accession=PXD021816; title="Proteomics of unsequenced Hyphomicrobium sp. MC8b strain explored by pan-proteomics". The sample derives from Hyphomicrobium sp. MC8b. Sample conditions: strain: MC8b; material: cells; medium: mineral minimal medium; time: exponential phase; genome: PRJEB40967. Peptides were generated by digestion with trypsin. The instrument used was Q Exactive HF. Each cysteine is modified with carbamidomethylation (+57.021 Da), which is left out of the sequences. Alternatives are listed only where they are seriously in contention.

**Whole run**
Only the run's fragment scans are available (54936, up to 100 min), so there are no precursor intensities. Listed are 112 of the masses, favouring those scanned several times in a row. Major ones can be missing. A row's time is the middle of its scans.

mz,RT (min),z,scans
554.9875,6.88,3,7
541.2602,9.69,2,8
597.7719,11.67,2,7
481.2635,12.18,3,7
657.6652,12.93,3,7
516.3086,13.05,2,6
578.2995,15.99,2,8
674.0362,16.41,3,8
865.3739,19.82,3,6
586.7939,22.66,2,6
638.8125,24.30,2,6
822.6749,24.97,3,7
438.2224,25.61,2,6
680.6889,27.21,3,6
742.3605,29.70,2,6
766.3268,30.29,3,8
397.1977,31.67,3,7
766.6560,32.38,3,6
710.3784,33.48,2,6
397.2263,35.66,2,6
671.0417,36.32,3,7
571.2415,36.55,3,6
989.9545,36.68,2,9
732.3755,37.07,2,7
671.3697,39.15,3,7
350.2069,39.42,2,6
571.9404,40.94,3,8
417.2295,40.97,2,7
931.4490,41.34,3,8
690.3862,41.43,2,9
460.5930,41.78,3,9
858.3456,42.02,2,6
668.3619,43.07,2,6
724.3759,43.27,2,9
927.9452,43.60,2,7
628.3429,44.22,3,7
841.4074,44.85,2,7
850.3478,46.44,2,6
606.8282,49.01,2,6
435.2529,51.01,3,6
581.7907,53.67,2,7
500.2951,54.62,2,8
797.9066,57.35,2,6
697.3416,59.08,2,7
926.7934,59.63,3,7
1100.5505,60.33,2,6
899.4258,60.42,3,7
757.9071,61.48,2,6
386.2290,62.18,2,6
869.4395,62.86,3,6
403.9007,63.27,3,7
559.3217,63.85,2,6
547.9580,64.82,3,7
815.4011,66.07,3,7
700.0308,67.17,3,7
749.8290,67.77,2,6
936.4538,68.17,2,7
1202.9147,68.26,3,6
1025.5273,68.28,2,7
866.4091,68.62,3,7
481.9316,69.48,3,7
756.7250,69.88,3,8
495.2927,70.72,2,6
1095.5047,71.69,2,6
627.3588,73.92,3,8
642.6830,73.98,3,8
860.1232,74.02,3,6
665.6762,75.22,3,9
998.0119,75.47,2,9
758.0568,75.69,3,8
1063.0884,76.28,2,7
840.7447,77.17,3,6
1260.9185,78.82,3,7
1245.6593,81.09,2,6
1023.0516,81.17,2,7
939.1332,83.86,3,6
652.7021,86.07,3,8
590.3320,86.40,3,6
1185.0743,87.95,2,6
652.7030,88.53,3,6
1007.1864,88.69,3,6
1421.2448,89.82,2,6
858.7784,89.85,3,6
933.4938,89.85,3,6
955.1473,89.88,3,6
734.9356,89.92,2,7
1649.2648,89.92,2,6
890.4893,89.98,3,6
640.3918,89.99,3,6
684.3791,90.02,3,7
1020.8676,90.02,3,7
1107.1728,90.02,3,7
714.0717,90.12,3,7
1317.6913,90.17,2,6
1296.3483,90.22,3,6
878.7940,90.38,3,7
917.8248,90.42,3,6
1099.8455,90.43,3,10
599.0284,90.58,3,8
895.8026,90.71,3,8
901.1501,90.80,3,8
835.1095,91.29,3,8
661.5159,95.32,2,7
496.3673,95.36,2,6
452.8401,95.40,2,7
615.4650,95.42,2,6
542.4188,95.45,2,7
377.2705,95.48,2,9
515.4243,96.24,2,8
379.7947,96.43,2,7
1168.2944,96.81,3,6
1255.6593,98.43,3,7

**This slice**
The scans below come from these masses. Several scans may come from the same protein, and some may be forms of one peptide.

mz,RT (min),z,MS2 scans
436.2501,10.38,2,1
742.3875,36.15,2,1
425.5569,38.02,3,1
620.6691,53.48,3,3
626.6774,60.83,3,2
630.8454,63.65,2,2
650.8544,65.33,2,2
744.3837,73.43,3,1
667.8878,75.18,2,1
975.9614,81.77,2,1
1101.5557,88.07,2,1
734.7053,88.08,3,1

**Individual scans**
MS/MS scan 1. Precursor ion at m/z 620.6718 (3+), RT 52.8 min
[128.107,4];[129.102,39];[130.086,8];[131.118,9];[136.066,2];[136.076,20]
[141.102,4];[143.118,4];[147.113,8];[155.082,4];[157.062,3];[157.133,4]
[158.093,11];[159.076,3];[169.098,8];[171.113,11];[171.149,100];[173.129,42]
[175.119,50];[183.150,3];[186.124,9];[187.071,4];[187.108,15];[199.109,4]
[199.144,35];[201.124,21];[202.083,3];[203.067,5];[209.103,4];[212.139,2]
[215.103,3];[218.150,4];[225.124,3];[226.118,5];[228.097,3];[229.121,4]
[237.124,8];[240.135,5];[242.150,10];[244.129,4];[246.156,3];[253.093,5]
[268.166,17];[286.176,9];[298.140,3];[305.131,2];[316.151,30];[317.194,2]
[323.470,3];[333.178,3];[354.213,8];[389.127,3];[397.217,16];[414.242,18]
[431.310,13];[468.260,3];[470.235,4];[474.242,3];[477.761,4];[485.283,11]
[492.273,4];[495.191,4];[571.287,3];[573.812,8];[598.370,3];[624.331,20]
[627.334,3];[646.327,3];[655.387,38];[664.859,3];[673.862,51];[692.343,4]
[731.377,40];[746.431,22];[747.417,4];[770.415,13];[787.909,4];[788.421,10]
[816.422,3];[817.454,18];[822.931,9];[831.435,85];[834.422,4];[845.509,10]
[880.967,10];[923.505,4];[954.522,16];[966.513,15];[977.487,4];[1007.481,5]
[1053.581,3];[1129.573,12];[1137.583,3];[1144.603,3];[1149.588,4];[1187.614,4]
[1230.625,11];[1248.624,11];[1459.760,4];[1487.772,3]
Best match: VVSIDVTYGRDGIAPAAR - 99%
Source protein: Uncharacterized protein (SAMN04488557_3905, A0A1I7NW52, Hyphomicrobium facile)
Peaks accounted for:
m/z 136.08: Imm-Y
m/z 141.10: AP-28 internal
m/z 143.12: GI-28 internal
m/z 158.09: y1-17
m/z 169.10: AP internal
m/z 171.11: GI internal
m/z 171.15: a2
m/z 173.13: SI-28 internal
m/z 175.12: y1
m/z 187.11: VS internal
m/z 199.14: b2
m/z 201.12: SI internal
m/z 215.10: DV internal
m/z 229.12: ID internal
m/z 240.14: APA internal
m/z 242.15: GIA internal
m/z 246.16: y2
m/z 268.17: b3-18
m/z 286.18: b3
m/z 298.14: SID-18 internal
m/z 316.15: SID internal
m/z 317.19: y3
m/z 397.22: y4-17
m/z 414.24: y4
m/z 468.26: y5-17
m/z 485.28: y5
m/z 492.27: y10(2+)
m/z 598.37: y6
m/z 624.33: y12(2+)
m/z 655.39: y7
m/z 664.86: y13-18(2+)
m/z 673.86: y13(2+)
m/z 731.38: y14(2+)
m/z 770.42: y8
m/z 831.44: y16(2+)
m/z 880.97: y17(2+)
m/z 966.51: y10-17
m/z 1129.57: y11-17
m/z 1187.61: b11-18
m/z 1230.63: y12-17

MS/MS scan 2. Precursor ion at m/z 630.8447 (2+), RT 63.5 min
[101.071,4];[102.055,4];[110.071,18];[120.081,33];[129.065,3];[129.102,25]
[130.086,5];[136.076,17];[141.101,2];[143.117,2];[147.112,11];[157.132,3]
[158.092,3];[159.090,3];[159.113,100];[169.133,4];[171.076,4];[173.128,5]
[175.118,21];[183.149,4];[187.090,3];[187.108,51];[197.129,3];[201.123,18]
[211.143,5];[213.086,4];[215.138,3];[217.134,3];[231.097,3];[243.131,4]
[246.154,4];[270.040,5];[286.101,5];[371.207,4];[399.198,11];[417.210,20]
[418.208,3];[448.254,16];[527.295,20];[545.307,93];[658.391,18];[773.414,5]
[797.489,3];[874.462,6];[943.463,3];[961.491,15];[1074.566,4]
Best match: SVLSTDLPPGFK - 99%
Source protein: BON domain-containing protein (SAMN04488557_1034, A0A1I7N1N3, Hyphomicrobium facile)
Peaks accounted for:
m/z 120.08: Imm-F
m/z 129.10: y1-18
m/z 130.09: y1-17
m/z 147.11: y1
m/z 159.11: a2
m/z 173.13: LS-28 internal
m/z 183.15: LP-28 internal
m/z 187.11: b2
m/z 201.12: LS internal
m/z 211.14: LP internal
m/z 399.20: PPGF internal
m/z 448.25: y4
m/z 545.31: y5
m/z 658.39: y6
m/z 773.41: y7
m/z 874.46: y8
m/z 961.49: y9
m/z 1074.57: y10

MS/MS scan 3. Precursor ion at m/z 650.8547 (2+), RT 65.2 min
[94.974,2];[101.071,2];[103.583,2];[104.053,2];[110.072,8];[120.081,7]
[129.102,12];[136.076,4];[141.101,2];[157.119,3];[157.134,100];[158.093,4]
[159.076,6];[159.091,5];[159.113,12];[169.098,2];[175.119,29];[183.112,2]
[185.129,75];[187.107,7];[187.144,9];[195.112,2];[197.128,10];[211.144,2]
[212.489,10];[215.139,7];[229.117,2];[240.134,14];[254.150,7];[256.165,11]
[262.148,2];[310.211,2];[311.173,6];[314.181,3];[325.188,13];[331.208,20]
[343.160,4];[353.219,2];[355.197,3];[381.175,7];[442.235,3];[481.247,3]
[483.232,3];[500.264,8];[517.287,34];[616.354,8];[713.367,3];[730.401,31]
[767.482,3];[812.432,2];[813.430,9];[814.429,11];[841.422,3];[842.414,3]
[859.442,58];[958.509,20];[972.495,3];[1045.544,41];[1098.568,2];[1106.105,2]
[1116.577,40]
Best match: ALASVENVWGVR - 99%
Source protein: BON domain-containing protein (SAMN04488557_1034, A0A1I7N1N3, Hyphomicrobium facile)
Peaks accounted for:
m/z 157.13: a2
m/z 158.09: y1-17
m/z 159.08: AS internal
m/z 159.09: Imm-W
m/z 159.11: SV-28 internal
m/z 169.10: SV-18 internal
m/z 175.12: y1
m/z 185.13: b2
m/z 187.11: SV internal
m/z 229.12: VE internal
m/z 256.17: b3
m/z 314.18: y3-17
m/z 325.19: b4-18
m/z 331.21: y3
m/z 343.16: VEN internal
m/z 500.26: y4-17
m/z 517.29: y4
m/z 616.35: y5
m/z 713.37: y6-17
m/z 730.40: y6
m/z 842.41: y7-17
m/z 859.44: y7
m/z 958.51: y8
m/z 1045.54: y9
m/z 1098.57: y10-18
m/z 1116.58: y10

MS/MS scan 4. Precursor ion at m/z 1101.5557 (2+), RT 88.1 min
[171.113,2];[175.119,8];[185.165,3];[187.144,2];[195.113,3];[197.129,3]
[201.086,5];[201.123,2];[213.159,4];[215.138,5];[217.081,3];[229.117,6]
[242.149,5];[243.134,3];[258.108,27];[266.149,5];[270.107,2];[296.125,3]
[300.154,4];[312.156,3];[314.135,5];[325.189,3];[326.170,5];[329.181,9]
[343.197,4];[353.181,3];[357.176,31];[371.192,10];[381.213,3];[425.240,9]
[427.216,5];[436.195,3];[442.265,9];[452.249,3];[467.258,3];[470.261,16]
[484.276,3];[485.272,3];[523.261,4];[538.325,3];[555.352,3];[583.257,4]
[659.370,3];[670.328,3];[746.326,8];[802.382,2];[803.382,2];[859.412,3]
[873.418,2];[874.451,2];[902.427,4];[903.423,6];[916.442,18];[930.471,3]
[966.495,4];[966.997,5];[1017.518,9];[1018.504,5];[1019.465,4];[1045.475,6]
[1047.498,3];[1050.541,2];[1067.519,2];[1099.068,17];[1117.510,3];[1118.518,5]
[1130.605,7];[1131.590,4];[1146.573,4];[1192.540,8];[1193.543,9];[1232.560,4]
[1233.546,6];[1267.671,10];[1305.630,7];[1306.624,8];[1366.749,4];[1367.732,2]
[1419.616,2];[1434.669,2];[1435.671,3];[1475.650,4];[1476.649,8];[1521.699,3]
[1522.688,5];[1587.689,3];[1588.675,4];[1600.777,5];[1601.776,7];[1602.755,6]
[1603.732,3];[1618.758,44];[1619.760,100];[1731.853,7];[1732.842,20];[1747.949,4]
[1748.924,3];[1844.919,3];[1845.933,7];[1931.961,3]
Best match: GAQ(deam)VILPSELFEGIYFCTR via the M+1 peak - 90%
Source protein: N-carbamoylputrescine amidase (HYPDE_40043, N0BBN0, Hyphomicrobium denitrificans)
Peaks accounted for:
m/z 175.12: y1
m/z 258.11: b3
m/z 296.13: PSE-18 internal
m/z 300.15: AQ(deam)V internal
m/z 314.14: PSE internal
m/z 329.18: a4
m/z 357.18: b4
m/z 427.22: LPSE internal
m/z 436.20: y3
m/z 442.27: a5
m/z 452.25: b5-18
m/z 470.26: b5
m/z 746.33: y5
m/z 859.41: y6
m/z 916.44: y7
m/z 1045.48: y8
m/z 1192.54: y9
m/z 1193.54: y9 isotope
m/z 1305.63: y10
m/z 1306.62: y10 isotope
m/z 1434.67: y11
m/z 1435.67: y11 isotope
m/z 1521.70: y12
m/z 1618.76: y13
m/z 1619.76: y13 isotope
m/z 1731.85: y14
m/z 1732.84: y14 isotope
m/z 1844.92: y15
m/z 1845.93: y15 isotope

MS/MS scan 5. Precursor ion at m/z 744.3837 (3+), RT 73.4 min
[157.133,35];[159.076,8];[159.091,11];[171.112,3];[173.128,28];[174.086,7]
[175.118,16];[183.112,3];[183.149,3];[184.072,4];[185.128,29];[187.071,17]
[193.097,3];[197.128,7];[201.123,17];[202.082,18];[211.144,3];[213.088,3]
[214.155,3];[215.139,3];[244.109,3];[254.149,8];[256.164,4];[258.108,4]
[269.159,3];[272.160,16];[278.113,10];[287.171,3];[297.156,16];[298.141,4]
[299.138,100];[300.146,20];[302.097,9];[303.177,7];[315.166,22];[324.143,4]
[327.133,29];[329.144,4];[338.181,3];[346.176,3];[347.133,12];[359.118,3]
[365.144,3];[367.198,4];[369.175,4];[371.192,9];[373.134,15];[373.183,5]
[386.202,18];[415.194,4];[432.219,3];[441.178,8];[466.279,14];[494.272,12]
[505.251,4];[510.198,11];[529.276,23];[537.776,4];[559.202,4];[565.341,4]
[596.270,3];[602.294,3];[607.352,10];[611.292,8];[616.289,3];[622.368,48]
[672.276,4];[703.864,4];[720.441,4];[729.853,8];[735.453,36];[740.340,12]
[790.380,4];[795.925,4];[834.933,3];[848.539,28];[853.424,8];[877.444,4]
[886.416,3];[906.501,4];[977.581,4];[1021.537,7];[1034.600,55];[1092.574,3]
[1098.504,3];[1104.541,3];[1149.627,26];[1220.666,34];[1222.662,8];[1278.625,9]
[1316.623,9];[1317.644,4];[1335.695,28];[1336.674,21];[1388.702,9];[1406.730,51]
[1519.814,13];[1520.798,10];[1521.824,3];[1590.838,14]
Best match: YYNSIAIADADGEILGVYRK - 99%
Source protein: a variant or close relative of N-carbamoylputrescine amidase (HYPDE_40043, N0BBN0, Hyphomicrobium denitrificans)
Peaks accounted for:
m/z 157.13: IA-28 internal
m/z 159.08: AD-28 internal
m/z 171.11: LG internal
m/z 173.13: SI-28 internal
m/z 174.09: NS-28 internal
m/z 183.11: SI-18 internal
m/z 184.07: NS-18 internal
m/z 185.13: IA internal
m/z 187.07: AD internal
m/z 201.12: SI internal
m/z 202.08: NS internal
m/z 254.15: SIA-18 internal
m/z 256.16: AIA internal
m/z 258.11: ADA internal
m/z 272.16: SIA internal
m/z 278.11: YN internal
m/z 297.16: NSI-18 internal
m/z 299.14: a2
m/z 302.10: DAD internal
m/z 303.18: y5-17(2+)
m/z 315.17: NSI internal
m/z 327.13: b2
m/z 347.13: YNS-18 internal
m/z 359.12: DADG internal
m/z 365.14: YNS internal
m/z 371.19: AIAD internal
m/z 373.13: ADAD internal
m/z 386.20: NSIA internal
m/z 441.18: b3
m/z 466.28: y3
m/z 510.20: b4-18
m/z 565.34: y4
m/z 622.37: y5
m/z 703.86: y13(2+)
m/z 735.45: y6
m/z 795.93: y15(2+)
m/z 848.54: y7
m/z 977.58: y8
m/z 1034.60: y9
m/z 1149.63: y10
m/z 1220.67: y11
m/z 1335.70: y12
m/z 1406.73: y13
m/z 1519.81: y14
m/z 1590.84: y15

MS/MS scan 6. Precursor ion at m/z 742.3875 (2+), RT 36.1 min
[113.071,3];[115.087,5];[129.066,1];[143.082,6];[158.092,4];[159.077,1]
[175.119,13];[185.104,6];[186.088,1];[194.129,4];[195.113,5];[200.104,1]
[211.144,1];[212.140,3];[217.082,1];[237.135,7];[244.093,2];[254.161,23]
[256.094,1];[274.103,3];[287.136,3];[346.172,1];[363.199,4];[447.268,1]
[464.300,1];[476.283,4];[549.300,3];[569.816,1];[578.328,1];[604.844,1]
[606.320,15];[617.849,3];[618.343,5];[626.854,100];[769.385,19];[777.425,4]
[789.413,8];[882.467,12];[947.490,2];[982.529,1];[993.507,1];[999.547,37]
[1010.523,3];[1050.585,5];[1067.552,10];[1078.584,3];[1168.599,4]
Best match: no reliable match
A peptide near this m/z would explain some peaks: AAGDTGQLYGSVSTR [z=2] - b2 143.08, y1 175.12, b3 200.10, y3 363.20, y5 549.30, y6 606.32, y7 769.39, y8 882.47, y9 1010.52, y10 1067.55, y11 1168.60

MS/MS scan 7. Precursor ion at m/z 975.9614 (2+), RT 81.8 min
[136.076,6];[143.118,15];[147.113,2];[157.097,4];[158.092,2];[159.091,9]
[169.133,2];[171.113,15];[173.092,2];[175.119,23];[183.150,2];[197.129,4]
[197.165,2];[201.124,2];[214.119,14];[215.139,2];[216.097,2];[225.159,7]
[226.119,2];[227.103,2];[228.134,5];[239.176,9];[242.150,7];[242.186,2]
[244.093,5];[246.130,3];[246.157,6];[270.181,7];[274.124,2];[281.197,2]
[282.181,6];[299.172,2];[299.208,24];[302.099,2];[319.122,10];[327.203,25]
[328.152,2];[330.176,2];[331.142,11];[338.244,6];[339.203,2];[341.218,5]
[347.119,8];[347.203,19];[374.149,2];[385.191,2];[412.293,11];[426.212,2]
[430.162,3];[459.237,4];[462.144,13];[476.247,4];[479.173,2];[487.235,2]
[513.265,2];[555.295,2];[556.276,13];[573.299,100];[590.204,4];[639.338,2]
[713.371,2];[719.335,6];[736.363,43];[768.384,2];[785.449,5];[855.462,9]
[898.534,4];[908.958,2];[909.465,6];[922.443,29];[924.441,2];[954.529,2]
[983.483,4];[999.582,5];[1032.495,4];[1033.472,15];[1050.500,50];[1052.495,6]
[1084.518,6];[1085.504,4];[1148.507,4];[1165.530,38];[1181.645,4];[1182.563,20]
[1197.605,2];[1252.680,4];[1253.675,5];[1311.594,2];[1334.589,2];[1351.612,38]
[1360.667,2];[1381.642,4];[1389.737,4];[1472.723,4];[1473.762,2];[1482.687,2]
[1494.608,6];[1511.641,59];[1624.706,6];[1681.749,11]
Best match: no confident match

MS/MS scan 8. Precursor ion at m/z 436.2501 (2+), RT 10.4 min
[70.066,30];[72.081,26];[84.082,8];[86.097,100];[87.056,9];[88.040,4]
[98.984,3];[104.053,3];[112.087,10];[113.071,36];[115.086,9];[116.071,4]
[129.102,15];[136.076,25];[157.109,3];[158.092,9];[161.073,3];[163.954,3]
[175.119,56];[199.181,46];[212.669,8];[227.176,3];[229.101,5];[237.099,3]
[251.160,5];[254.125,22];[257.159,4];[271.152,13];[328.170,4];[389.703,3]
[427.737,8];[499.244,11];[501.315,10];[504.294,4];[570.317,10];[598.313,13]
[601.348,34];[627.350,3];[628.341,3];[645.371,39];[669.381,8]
Best match: NRPMVVR - 95%
Source protein: TIGR02302 family protein (HYPDE_22728, N0B1Z9, Hyphomicrobium denitrificans)
Peaks accounted for:
m/z 70.07: Imm-P
m/z 72.08: Imm-V
m/z 87.06: a1
m/z 104.05: Imm-M
m/z 112.09: Imm-R-17
m/z 157.11: y1-18
m/z 158.09: y1-17
m/z 175.12: y1
m/z 254.13: b2-17
m/z 257.16: y2-17
m/z 271.15: b2
m/z 328.17: PMV internal
m/z 427.74: parent-17(2+)
m/z 499.24: b4
m/z 504.29: y4
m/z 570.32: a5
m/z 598.31: b5
m/z 601.35: y5

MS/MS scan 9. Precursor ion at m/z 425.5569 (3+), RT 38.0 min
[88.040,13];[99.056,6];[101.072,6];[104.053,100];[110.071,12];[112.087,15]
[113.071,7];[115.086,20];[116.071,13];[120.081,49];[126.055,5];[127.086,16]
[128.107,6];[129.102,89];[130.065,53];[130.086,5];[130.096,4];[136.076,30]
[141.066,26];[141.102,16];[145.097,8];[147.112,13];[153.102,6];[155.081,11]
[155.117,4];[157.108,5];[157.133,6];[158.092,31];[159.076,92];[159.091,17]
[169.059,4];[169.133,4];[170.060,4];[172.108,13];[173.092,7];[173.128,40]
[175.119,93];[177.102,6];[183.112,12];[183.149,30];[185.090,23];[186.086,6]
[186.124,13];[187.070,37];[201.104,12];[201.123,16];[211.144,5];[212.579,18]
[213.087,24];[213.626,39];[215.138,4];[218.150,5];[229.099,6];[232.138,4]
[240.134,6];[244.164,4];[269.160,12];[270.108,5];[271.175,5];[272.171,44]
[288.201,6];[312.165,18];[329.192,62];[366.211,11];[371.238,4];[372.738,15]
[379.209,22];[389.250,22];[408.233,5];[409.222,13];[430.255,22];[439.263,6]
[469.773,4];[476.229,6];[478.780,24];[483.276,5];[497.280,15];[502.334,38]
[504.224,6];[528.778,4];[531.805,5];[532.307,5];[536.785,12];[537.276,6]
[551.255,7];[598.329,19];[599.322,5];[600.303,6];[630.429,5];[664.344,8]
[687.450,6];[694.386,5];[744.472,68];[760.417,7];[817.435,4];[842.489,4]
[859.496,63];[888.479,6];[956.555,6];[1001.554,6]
Best match: DAMPDGGKLTIR via the M+1 peak - 99%
Source protein: histidine kinase (HYPDE_33643, N0BCZ4, Hyphomicrobium denitrificans)
Peaks accounted for:
m/z 88.04: a1
m/z 104.05: Imm-M
m/z 112.09: Imm-R-17
m/z 157.11: y1-18
m/z 158.09: y1-17
m/z 159.08: a2
m/z 169.06: b2-18
m/z 175.12: y1
m/z 186.12: y3-18(2+)
m/z 187.07: b2
m/z 270.11: PDG internal
m/z 271.18: y2-17
m/z 288.20: y2
m/z 371.24: y3-18
m/z 372.74: y7(2+)
m/z 389.25: y3
m/z 430.26: y8(2+)
m/z 469.77: y9-18(2+)
m/z 478.78: y9(2+)
m/z 502.33: y4
m/z 630.43: y5
m/z 687.45: y6
m/z 744.47: y7
m/z 859.50: y8
m/z 956.56: y9

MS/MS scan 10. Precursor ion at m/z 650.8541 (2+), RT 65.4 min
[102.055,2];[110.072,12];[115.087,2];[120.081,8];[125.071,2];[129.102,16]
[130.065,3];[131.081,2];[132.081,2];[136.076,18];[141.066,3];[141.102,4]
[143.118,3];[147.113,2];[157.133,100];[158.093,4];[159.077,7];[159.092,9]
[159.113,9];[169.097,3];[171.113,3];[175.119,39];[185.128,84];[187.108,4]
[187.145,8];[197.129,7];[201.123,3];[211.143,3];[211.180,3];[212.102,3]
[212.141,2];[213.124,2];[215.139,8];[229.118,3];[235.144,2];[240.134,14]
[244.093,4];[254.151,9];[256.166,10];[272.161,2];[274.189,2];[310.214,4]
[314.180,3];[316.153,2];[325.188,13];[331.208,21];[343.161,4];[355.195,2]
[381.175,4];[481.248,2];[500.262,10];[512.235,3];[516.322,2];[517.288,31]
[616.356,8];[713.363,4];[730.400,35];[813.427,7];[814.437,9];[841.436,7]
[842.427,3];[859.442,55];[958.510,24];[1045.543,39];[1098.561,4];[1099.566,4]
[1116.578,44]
The same precursor as scan 3 and at about the same time. The peaks in common include that scan's y3, y4, y5, y6, y7, y8, y9 and y10.
Best match: ALASVENVWGVR - 99%
Source protein: BON domain-containing protein (SAMN04488557_1034, A0A1I7N1N3, Hyphomicrobium facile)
Peaks accounted for:
m/z 102.06: Imm-E
m/z 131.08: AS-28 internal
m/z 141.07: AS-18 internal
m/z 157.13: a2
m/z 158.09: y1-17
m/z 159.08: AS internal
m/z 159.09: Imm-W
m/z 159.11: SV-28 internal
m/z 169.10: SV-18 internal
m/z 175.12: y1
m/z 185.13: b2
m/z 187.11: SV internal
m/z 201.12: VE-28 internal
m/z 229.12: VE internal
m/z 244.09: EN internal
m/z 254.15: LAS-18 internal
m/z 256.17: b3
m/z 272.16: LAS internal
m/z 274.19: y2
m/z 314.18: y3-17
m/z 316.15: SVE internal
m/z 325.19: b4-18
m/z 331.21: y3
m/z 343.16: VEN internal
m/z 500.26: y4-17
m/z 517.29: y4
m/z 616.36: y5
m/z 730.40: y6
m/z 841.44: y7-18
m/z 859.44: y7
m/z 958.51: y8
m/z 1045.54: y9
m/z 1098.56: y10-18
m/z 1099.57: y10-18 isotope
m/z 1116.58: y10

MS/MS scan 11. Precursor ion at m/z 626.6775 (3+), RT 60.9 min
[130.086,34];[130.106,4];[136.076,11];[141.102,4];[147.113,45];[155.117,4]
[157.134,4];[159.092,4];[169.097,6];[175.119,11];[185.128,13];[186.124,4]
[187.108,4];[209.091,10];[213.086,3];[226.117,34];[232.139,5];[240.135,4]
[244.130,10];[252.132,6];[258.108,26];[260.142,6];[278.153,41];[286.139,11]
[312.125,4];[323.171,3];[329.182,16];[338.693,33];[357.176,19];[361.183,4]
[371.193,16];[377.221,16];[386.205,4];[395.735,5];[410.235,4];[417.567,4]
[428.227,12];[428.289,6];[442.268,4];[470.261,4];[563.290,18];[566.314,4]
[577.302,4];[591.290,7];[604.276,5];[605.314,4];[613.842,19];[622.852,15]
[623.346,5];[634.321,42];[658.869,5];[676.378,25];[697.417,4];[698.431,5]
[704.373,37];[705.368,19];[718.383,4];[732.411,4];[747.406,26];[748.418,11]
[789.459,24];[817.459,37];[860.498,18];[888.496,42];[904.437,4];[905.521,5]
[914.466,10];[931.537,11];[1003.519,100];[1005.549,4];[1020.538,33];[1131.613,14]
Best match: VGDRYILADKLAADVMK - 99%
Peaks accounted for:
m/z 130.09: y1-17
m/z 136.08: Imm-Y
m/z 147.11: y1
m/z 157.13: LA-28 internal
m/z 185.13: LA internal
m/z 244.13: a3
m/z 258.11: AAD internal
m/z 260.14: y2-18
m/z 278.15: y2
m/z 286.14: ADV internal
m/z 357.18: AADV internal
m/z 371.19: LAAD internal
m/z 377.22: y3
m/z 428.23: b4
m/z 563.29: y5
m/z 566.31: b10(2+)
m/z 591.29: b5
m/z 613.84: b11-18(2+)
m/z 622.85: b11(2+)
m/z 634.32: y6
m/z 676.38: a6
m/z 704.37: b6
m/z 747.41: y7
m/z 789.46: a7
m/z 817.46: b7
m/z 860.50: a8
m/z 888.50: b8
m/z 1003.52: b9
m/z 1131.61: b10

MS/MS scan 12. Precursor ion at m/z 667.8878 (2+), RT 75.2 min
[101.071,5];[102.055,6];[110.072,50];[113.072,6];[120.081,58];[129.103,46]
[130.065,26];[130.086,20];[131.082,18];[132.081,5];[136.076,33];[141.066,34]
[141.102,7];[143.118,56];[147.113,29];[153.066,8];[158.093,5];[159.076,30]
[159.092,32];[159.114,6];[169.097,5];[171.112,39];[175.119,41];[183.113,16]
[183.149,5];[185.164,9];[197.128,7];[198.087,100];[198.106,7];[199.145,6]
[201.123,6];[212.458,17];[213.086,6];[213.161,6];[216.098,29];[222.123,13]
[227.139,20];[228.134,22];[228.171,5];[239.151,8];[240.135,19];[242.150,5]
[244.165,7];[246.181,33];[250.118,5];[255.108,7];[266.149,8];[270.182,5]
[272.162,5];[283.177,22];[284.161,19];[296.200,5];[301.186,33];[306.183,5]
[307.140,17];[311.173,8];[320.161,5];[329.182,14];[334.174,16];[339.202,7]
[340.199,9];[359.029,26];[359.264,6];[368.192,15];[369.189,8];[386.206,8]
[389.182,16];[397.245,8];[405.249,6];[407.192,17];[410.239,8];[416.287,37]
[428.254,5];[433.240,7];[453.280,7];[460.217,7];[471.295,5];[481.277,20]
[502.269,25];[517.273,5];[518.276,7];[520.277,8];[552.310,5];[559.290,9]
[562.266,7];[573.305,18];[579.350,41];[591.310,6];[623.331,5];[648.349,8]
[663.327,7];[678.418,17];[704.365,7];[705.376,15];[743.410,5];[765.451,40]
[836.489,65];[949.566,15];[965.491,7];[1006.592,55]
Best match: GTGLGLASVYGIVK - 99%
Source protein: histidine kinase (HYPDE_33643, N0BCZ4, Hyphomicrobium denitrificans)
Peaks accounted for:
m/z 129.10: y1-18
m/z 130.09: y1-17
m/z 131.08: a2
m/z 136.08: Imm-Y
m/z 141.07: b2-18
m/z 143.12: GL-28 internal
m/z 147.11: y1
m/z 159.08: b2
m/z 171.11: GL internal
m/z 185.16: IV-28 internal
m/z 198.09: b3-18
m/z 213.16: IV internal
m/z 216.10: b3
m/z 228.13: GLG internal
m/z 228.17: y2-18
m/z 242.15: GLA internal
m/z 246.18: y2
m/z 270.18: GIV internal
m/z 272.16: TGL internal
m/z 301.19: a4
m/z 311.17: b4-18
m/z 320.16: VYG internal
m/z 329.18: b4
m/z 334.17: YGI internal
m/z 359.26: y3
m/z 368.19: b5-18
m/z 386.21: b5
m/z 407.19: SVYG internal
m/z 416.29: y4
m/z 481.28: b6-18
m/z 552.31: b7-18
m/z 579.35: y5
m/z 678.42: y6
m/z 765.45: y7
m/z 836.49: y8
m/z 949.57: y9
m/z 1006.59: y10

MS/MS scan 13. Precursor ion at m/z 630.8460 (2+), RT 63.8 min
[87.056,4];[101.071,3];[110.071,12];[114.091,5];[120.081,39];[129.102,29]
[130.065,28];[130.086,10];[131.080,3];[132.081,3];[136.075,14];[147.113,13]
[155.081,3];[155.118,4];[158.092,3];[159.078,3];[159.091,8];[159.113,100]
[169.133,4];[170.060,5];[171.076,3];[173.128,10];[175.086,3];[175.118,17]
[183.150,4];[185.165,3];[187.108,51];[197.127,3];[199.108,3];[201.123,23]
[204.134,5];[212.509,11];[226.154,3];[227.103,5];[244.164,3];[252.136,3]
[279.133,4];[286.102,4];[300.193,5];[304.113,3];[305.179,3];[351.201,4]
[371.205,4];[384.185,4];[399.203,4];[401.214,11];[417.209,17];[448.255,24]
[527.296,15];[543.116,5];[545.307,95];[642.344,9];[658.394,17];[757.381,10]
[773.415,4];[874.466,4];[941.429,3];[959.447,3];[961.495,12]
The same precursor as scan 2 and at about the same time. Recurring here: that scan's b2, y1, y4, y5, y6, y7, y8 and y9.
Best match: SVLSTDLPPGFK - 99%
Source protein: BON domain-containing protein (SAMN04488557_1034, A0A1I7N1N3, Hyphomicrobium facile)
Peaks accounted for:
m/z 120.08: Imm-F
m/z 129.10: y1-18
m/z 130.09: y1-17
m/z 147.11: y1
m/z 155.08: PG internal
m/z 159.11: a2
m/z 173.13: LS-28 internal
m/z 187.11: b2
m/z 201.12: LS internal
m/z 252.14: PPG internal
m/z 286.10: STD-18 internal
m/z 300.19: b3
m/z 304.11: STD internal
m/z 351.20: y3
m/z 399.20: PPGF internal
m/z 448.26: y4
m/z 545.31: y5
m/z 658.39: y6
m/z 773.42: y7
m/z 874.47: y8
m/z 961.50: y9

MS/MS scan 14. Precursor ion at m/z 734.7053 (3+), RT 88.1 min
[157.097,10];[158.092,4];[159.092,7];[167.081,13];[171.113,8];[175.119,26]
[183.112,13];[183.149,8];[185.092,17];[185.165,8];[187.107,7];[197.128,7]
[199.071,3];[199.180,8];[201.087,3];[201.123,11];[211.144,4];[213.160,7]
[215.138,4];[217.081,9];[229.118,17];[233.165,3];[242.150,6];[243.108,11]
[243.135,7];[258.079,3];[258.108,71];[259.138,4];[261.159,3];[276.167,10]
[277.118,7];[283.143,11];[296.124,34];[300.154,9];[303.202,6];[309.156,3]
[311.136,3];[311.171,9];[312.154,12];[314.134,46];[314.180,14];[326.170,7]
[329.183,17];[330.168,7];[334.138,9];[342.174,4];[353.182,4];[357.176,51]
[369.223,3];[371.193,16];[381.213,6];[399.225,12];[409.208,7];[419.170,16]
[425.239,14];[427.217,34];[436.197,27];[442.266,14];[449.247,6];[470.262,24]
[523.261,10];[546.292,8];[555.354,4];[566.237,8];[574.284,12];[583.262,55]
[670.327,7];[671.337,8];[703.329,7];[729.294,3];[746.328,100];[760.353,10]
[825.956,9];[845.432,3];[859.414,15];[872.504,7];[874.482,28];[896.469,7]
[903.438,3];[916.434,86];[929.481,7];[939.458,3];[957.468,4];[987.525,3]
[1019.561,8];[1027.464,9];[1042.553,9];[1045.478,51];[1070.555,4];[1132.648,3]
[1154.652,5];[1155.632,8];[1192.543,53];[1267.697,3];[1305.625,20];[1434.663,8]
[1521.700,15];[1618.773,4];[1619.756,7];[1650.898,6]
Best match: GAQ(deam)VILPSELFEGIYFCTR via the M+1 peak - 90%
Source protein: N-carbamoylputrescine amidase (HYPDE_40043, N0BBN0, Hyphomicrobium denitrificans)
Peaks accounted for:
m/z 157.10: PS-28 internal
m/z 158.09: y1-17
m/z 167.08: PS-18 internal
m/z 171.11: GI internal
m/z 175.12: y1
m/z 183.15: LP-28 internal
m/z 185.09: PS internal
m/z 185.17: VI-28 internal
m/z 199.07: SE-18 internal
m/z 201.09: AQ(deam) internal
m/z 201.12: Q(deam)V-28 internal
m/z 211.14: LP internal
m/z 213.16: VI internal
m/z 215.14: EL-28 internal
m/z 217.08: SE internal
m/z 229.12: Q(deam)V internal
m/z 233.17: LF-28 internal
m/z 243.14: EL internal
m/z 258.11: b3
m/z 259.14: y2-17
m/z 261.16: LF internal
m/z 276.17: y2
m/z 277.12: FE internal
m/z 283.14: YF-28 internal
m/z 296.12: PSE-18 internal
m/z 300.15: AQ(deam)V internal
m/z 311.14: YF internal
m/z 312.15: SEL-18 internal
m/z 314.13: PSE internal
m/z 329.18: a4
m/z 330.17: SEL internal
m/z 334.14: FEG internal
m/z 357.18: b4
m/z 419.17: y3-17
m/z 427.22: LPSE internal
m/z 436.20: y3
m/z 442.27: a5
m/z 470.26: b5
m/z 566.24: y4-17
m/z 574.28: PSELF internal
m/z 583.26: y4
m/z 703.33: PSELFE internal
m/z 729.29: y5-17
m/z 746.33: y5
m/z 859.41: y6
m/z 896.47: b9
m/z 916.43: y7
m/z 1027.46: y8-18
m/z 1045.48: y8
m/z 1192.54: y9
m/z 1305.63: y10
m/z 1434.66: y11
m/z 1521.70: y12
m/z 1618.77: y13

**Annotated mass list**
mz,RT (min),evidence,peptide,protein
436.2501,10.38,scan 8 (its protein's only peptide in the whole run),NRPMVVR,TIGR02302 family protein (N0B1Z9) (rests on one peptide)
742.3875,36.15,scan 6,not assigned,-
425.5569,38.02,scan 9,DAMPDGGKLTIR via the M+1 peak,histidine kinase (N0BCZ4)
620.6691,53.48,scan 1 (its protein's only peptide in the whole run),VVSIDVTYGRDGIAPAAR,Uncharacterized protein (A0A1I7NW52) (rests on one peptide)
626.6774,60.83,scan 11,VGDRYILADKLAADVMK,-
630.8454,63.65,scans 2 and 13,SVLSTDLPPGFK,BON domain-containing protein (A0A1I7N1N3)
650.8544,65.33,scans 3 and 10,ALASVENVWGVR,BON domain-containing protein (A0A1I7N1N3)
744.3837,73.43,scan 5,YYNSIAIADADGEILGVYRK,a variant or close relative of N-carbamoylputrescine amidase (N0BBN0)
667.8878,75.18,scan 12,GTGLGLASVYGIVK,histidine kinase (N0BCZ4)
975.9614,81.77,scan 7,not assigned,-
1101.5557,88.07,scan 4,GAQ(deam)VILPSELFEGIYFCTR via the M+1 peak,N-carbamoylputrescine amidase (N0BBN0)
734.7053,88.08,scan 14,GAQ(deam)VILPSELFEGIYFCTR via the M+1 peak,N-carbamoylputrescine amidase (N0BBN0)

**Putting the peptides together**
- Scans 2, 3, 10 and 13: 2 peptides of BON domain-containing protein (SAMN04488557_1034, A0A1I7N1N3, Hyphomicrobium facile). These scans cover residues 74-85 and 569-580 of its 716 residues.
- Scans 4, 5 and 14: 2 peptides of N-carbamoylputrescine amidase (HYPDE_40043, N0BBN0, Hyphomicrobium denitrificans) or of its close relatives.
- Scans 9 and 12: 2 peptides of histidine kinase (HYPDE_33643, N0BCZ4, Hyphomicrobium denitrificans). These scans cover residues 614-625 and 681-694 of its 869 residues.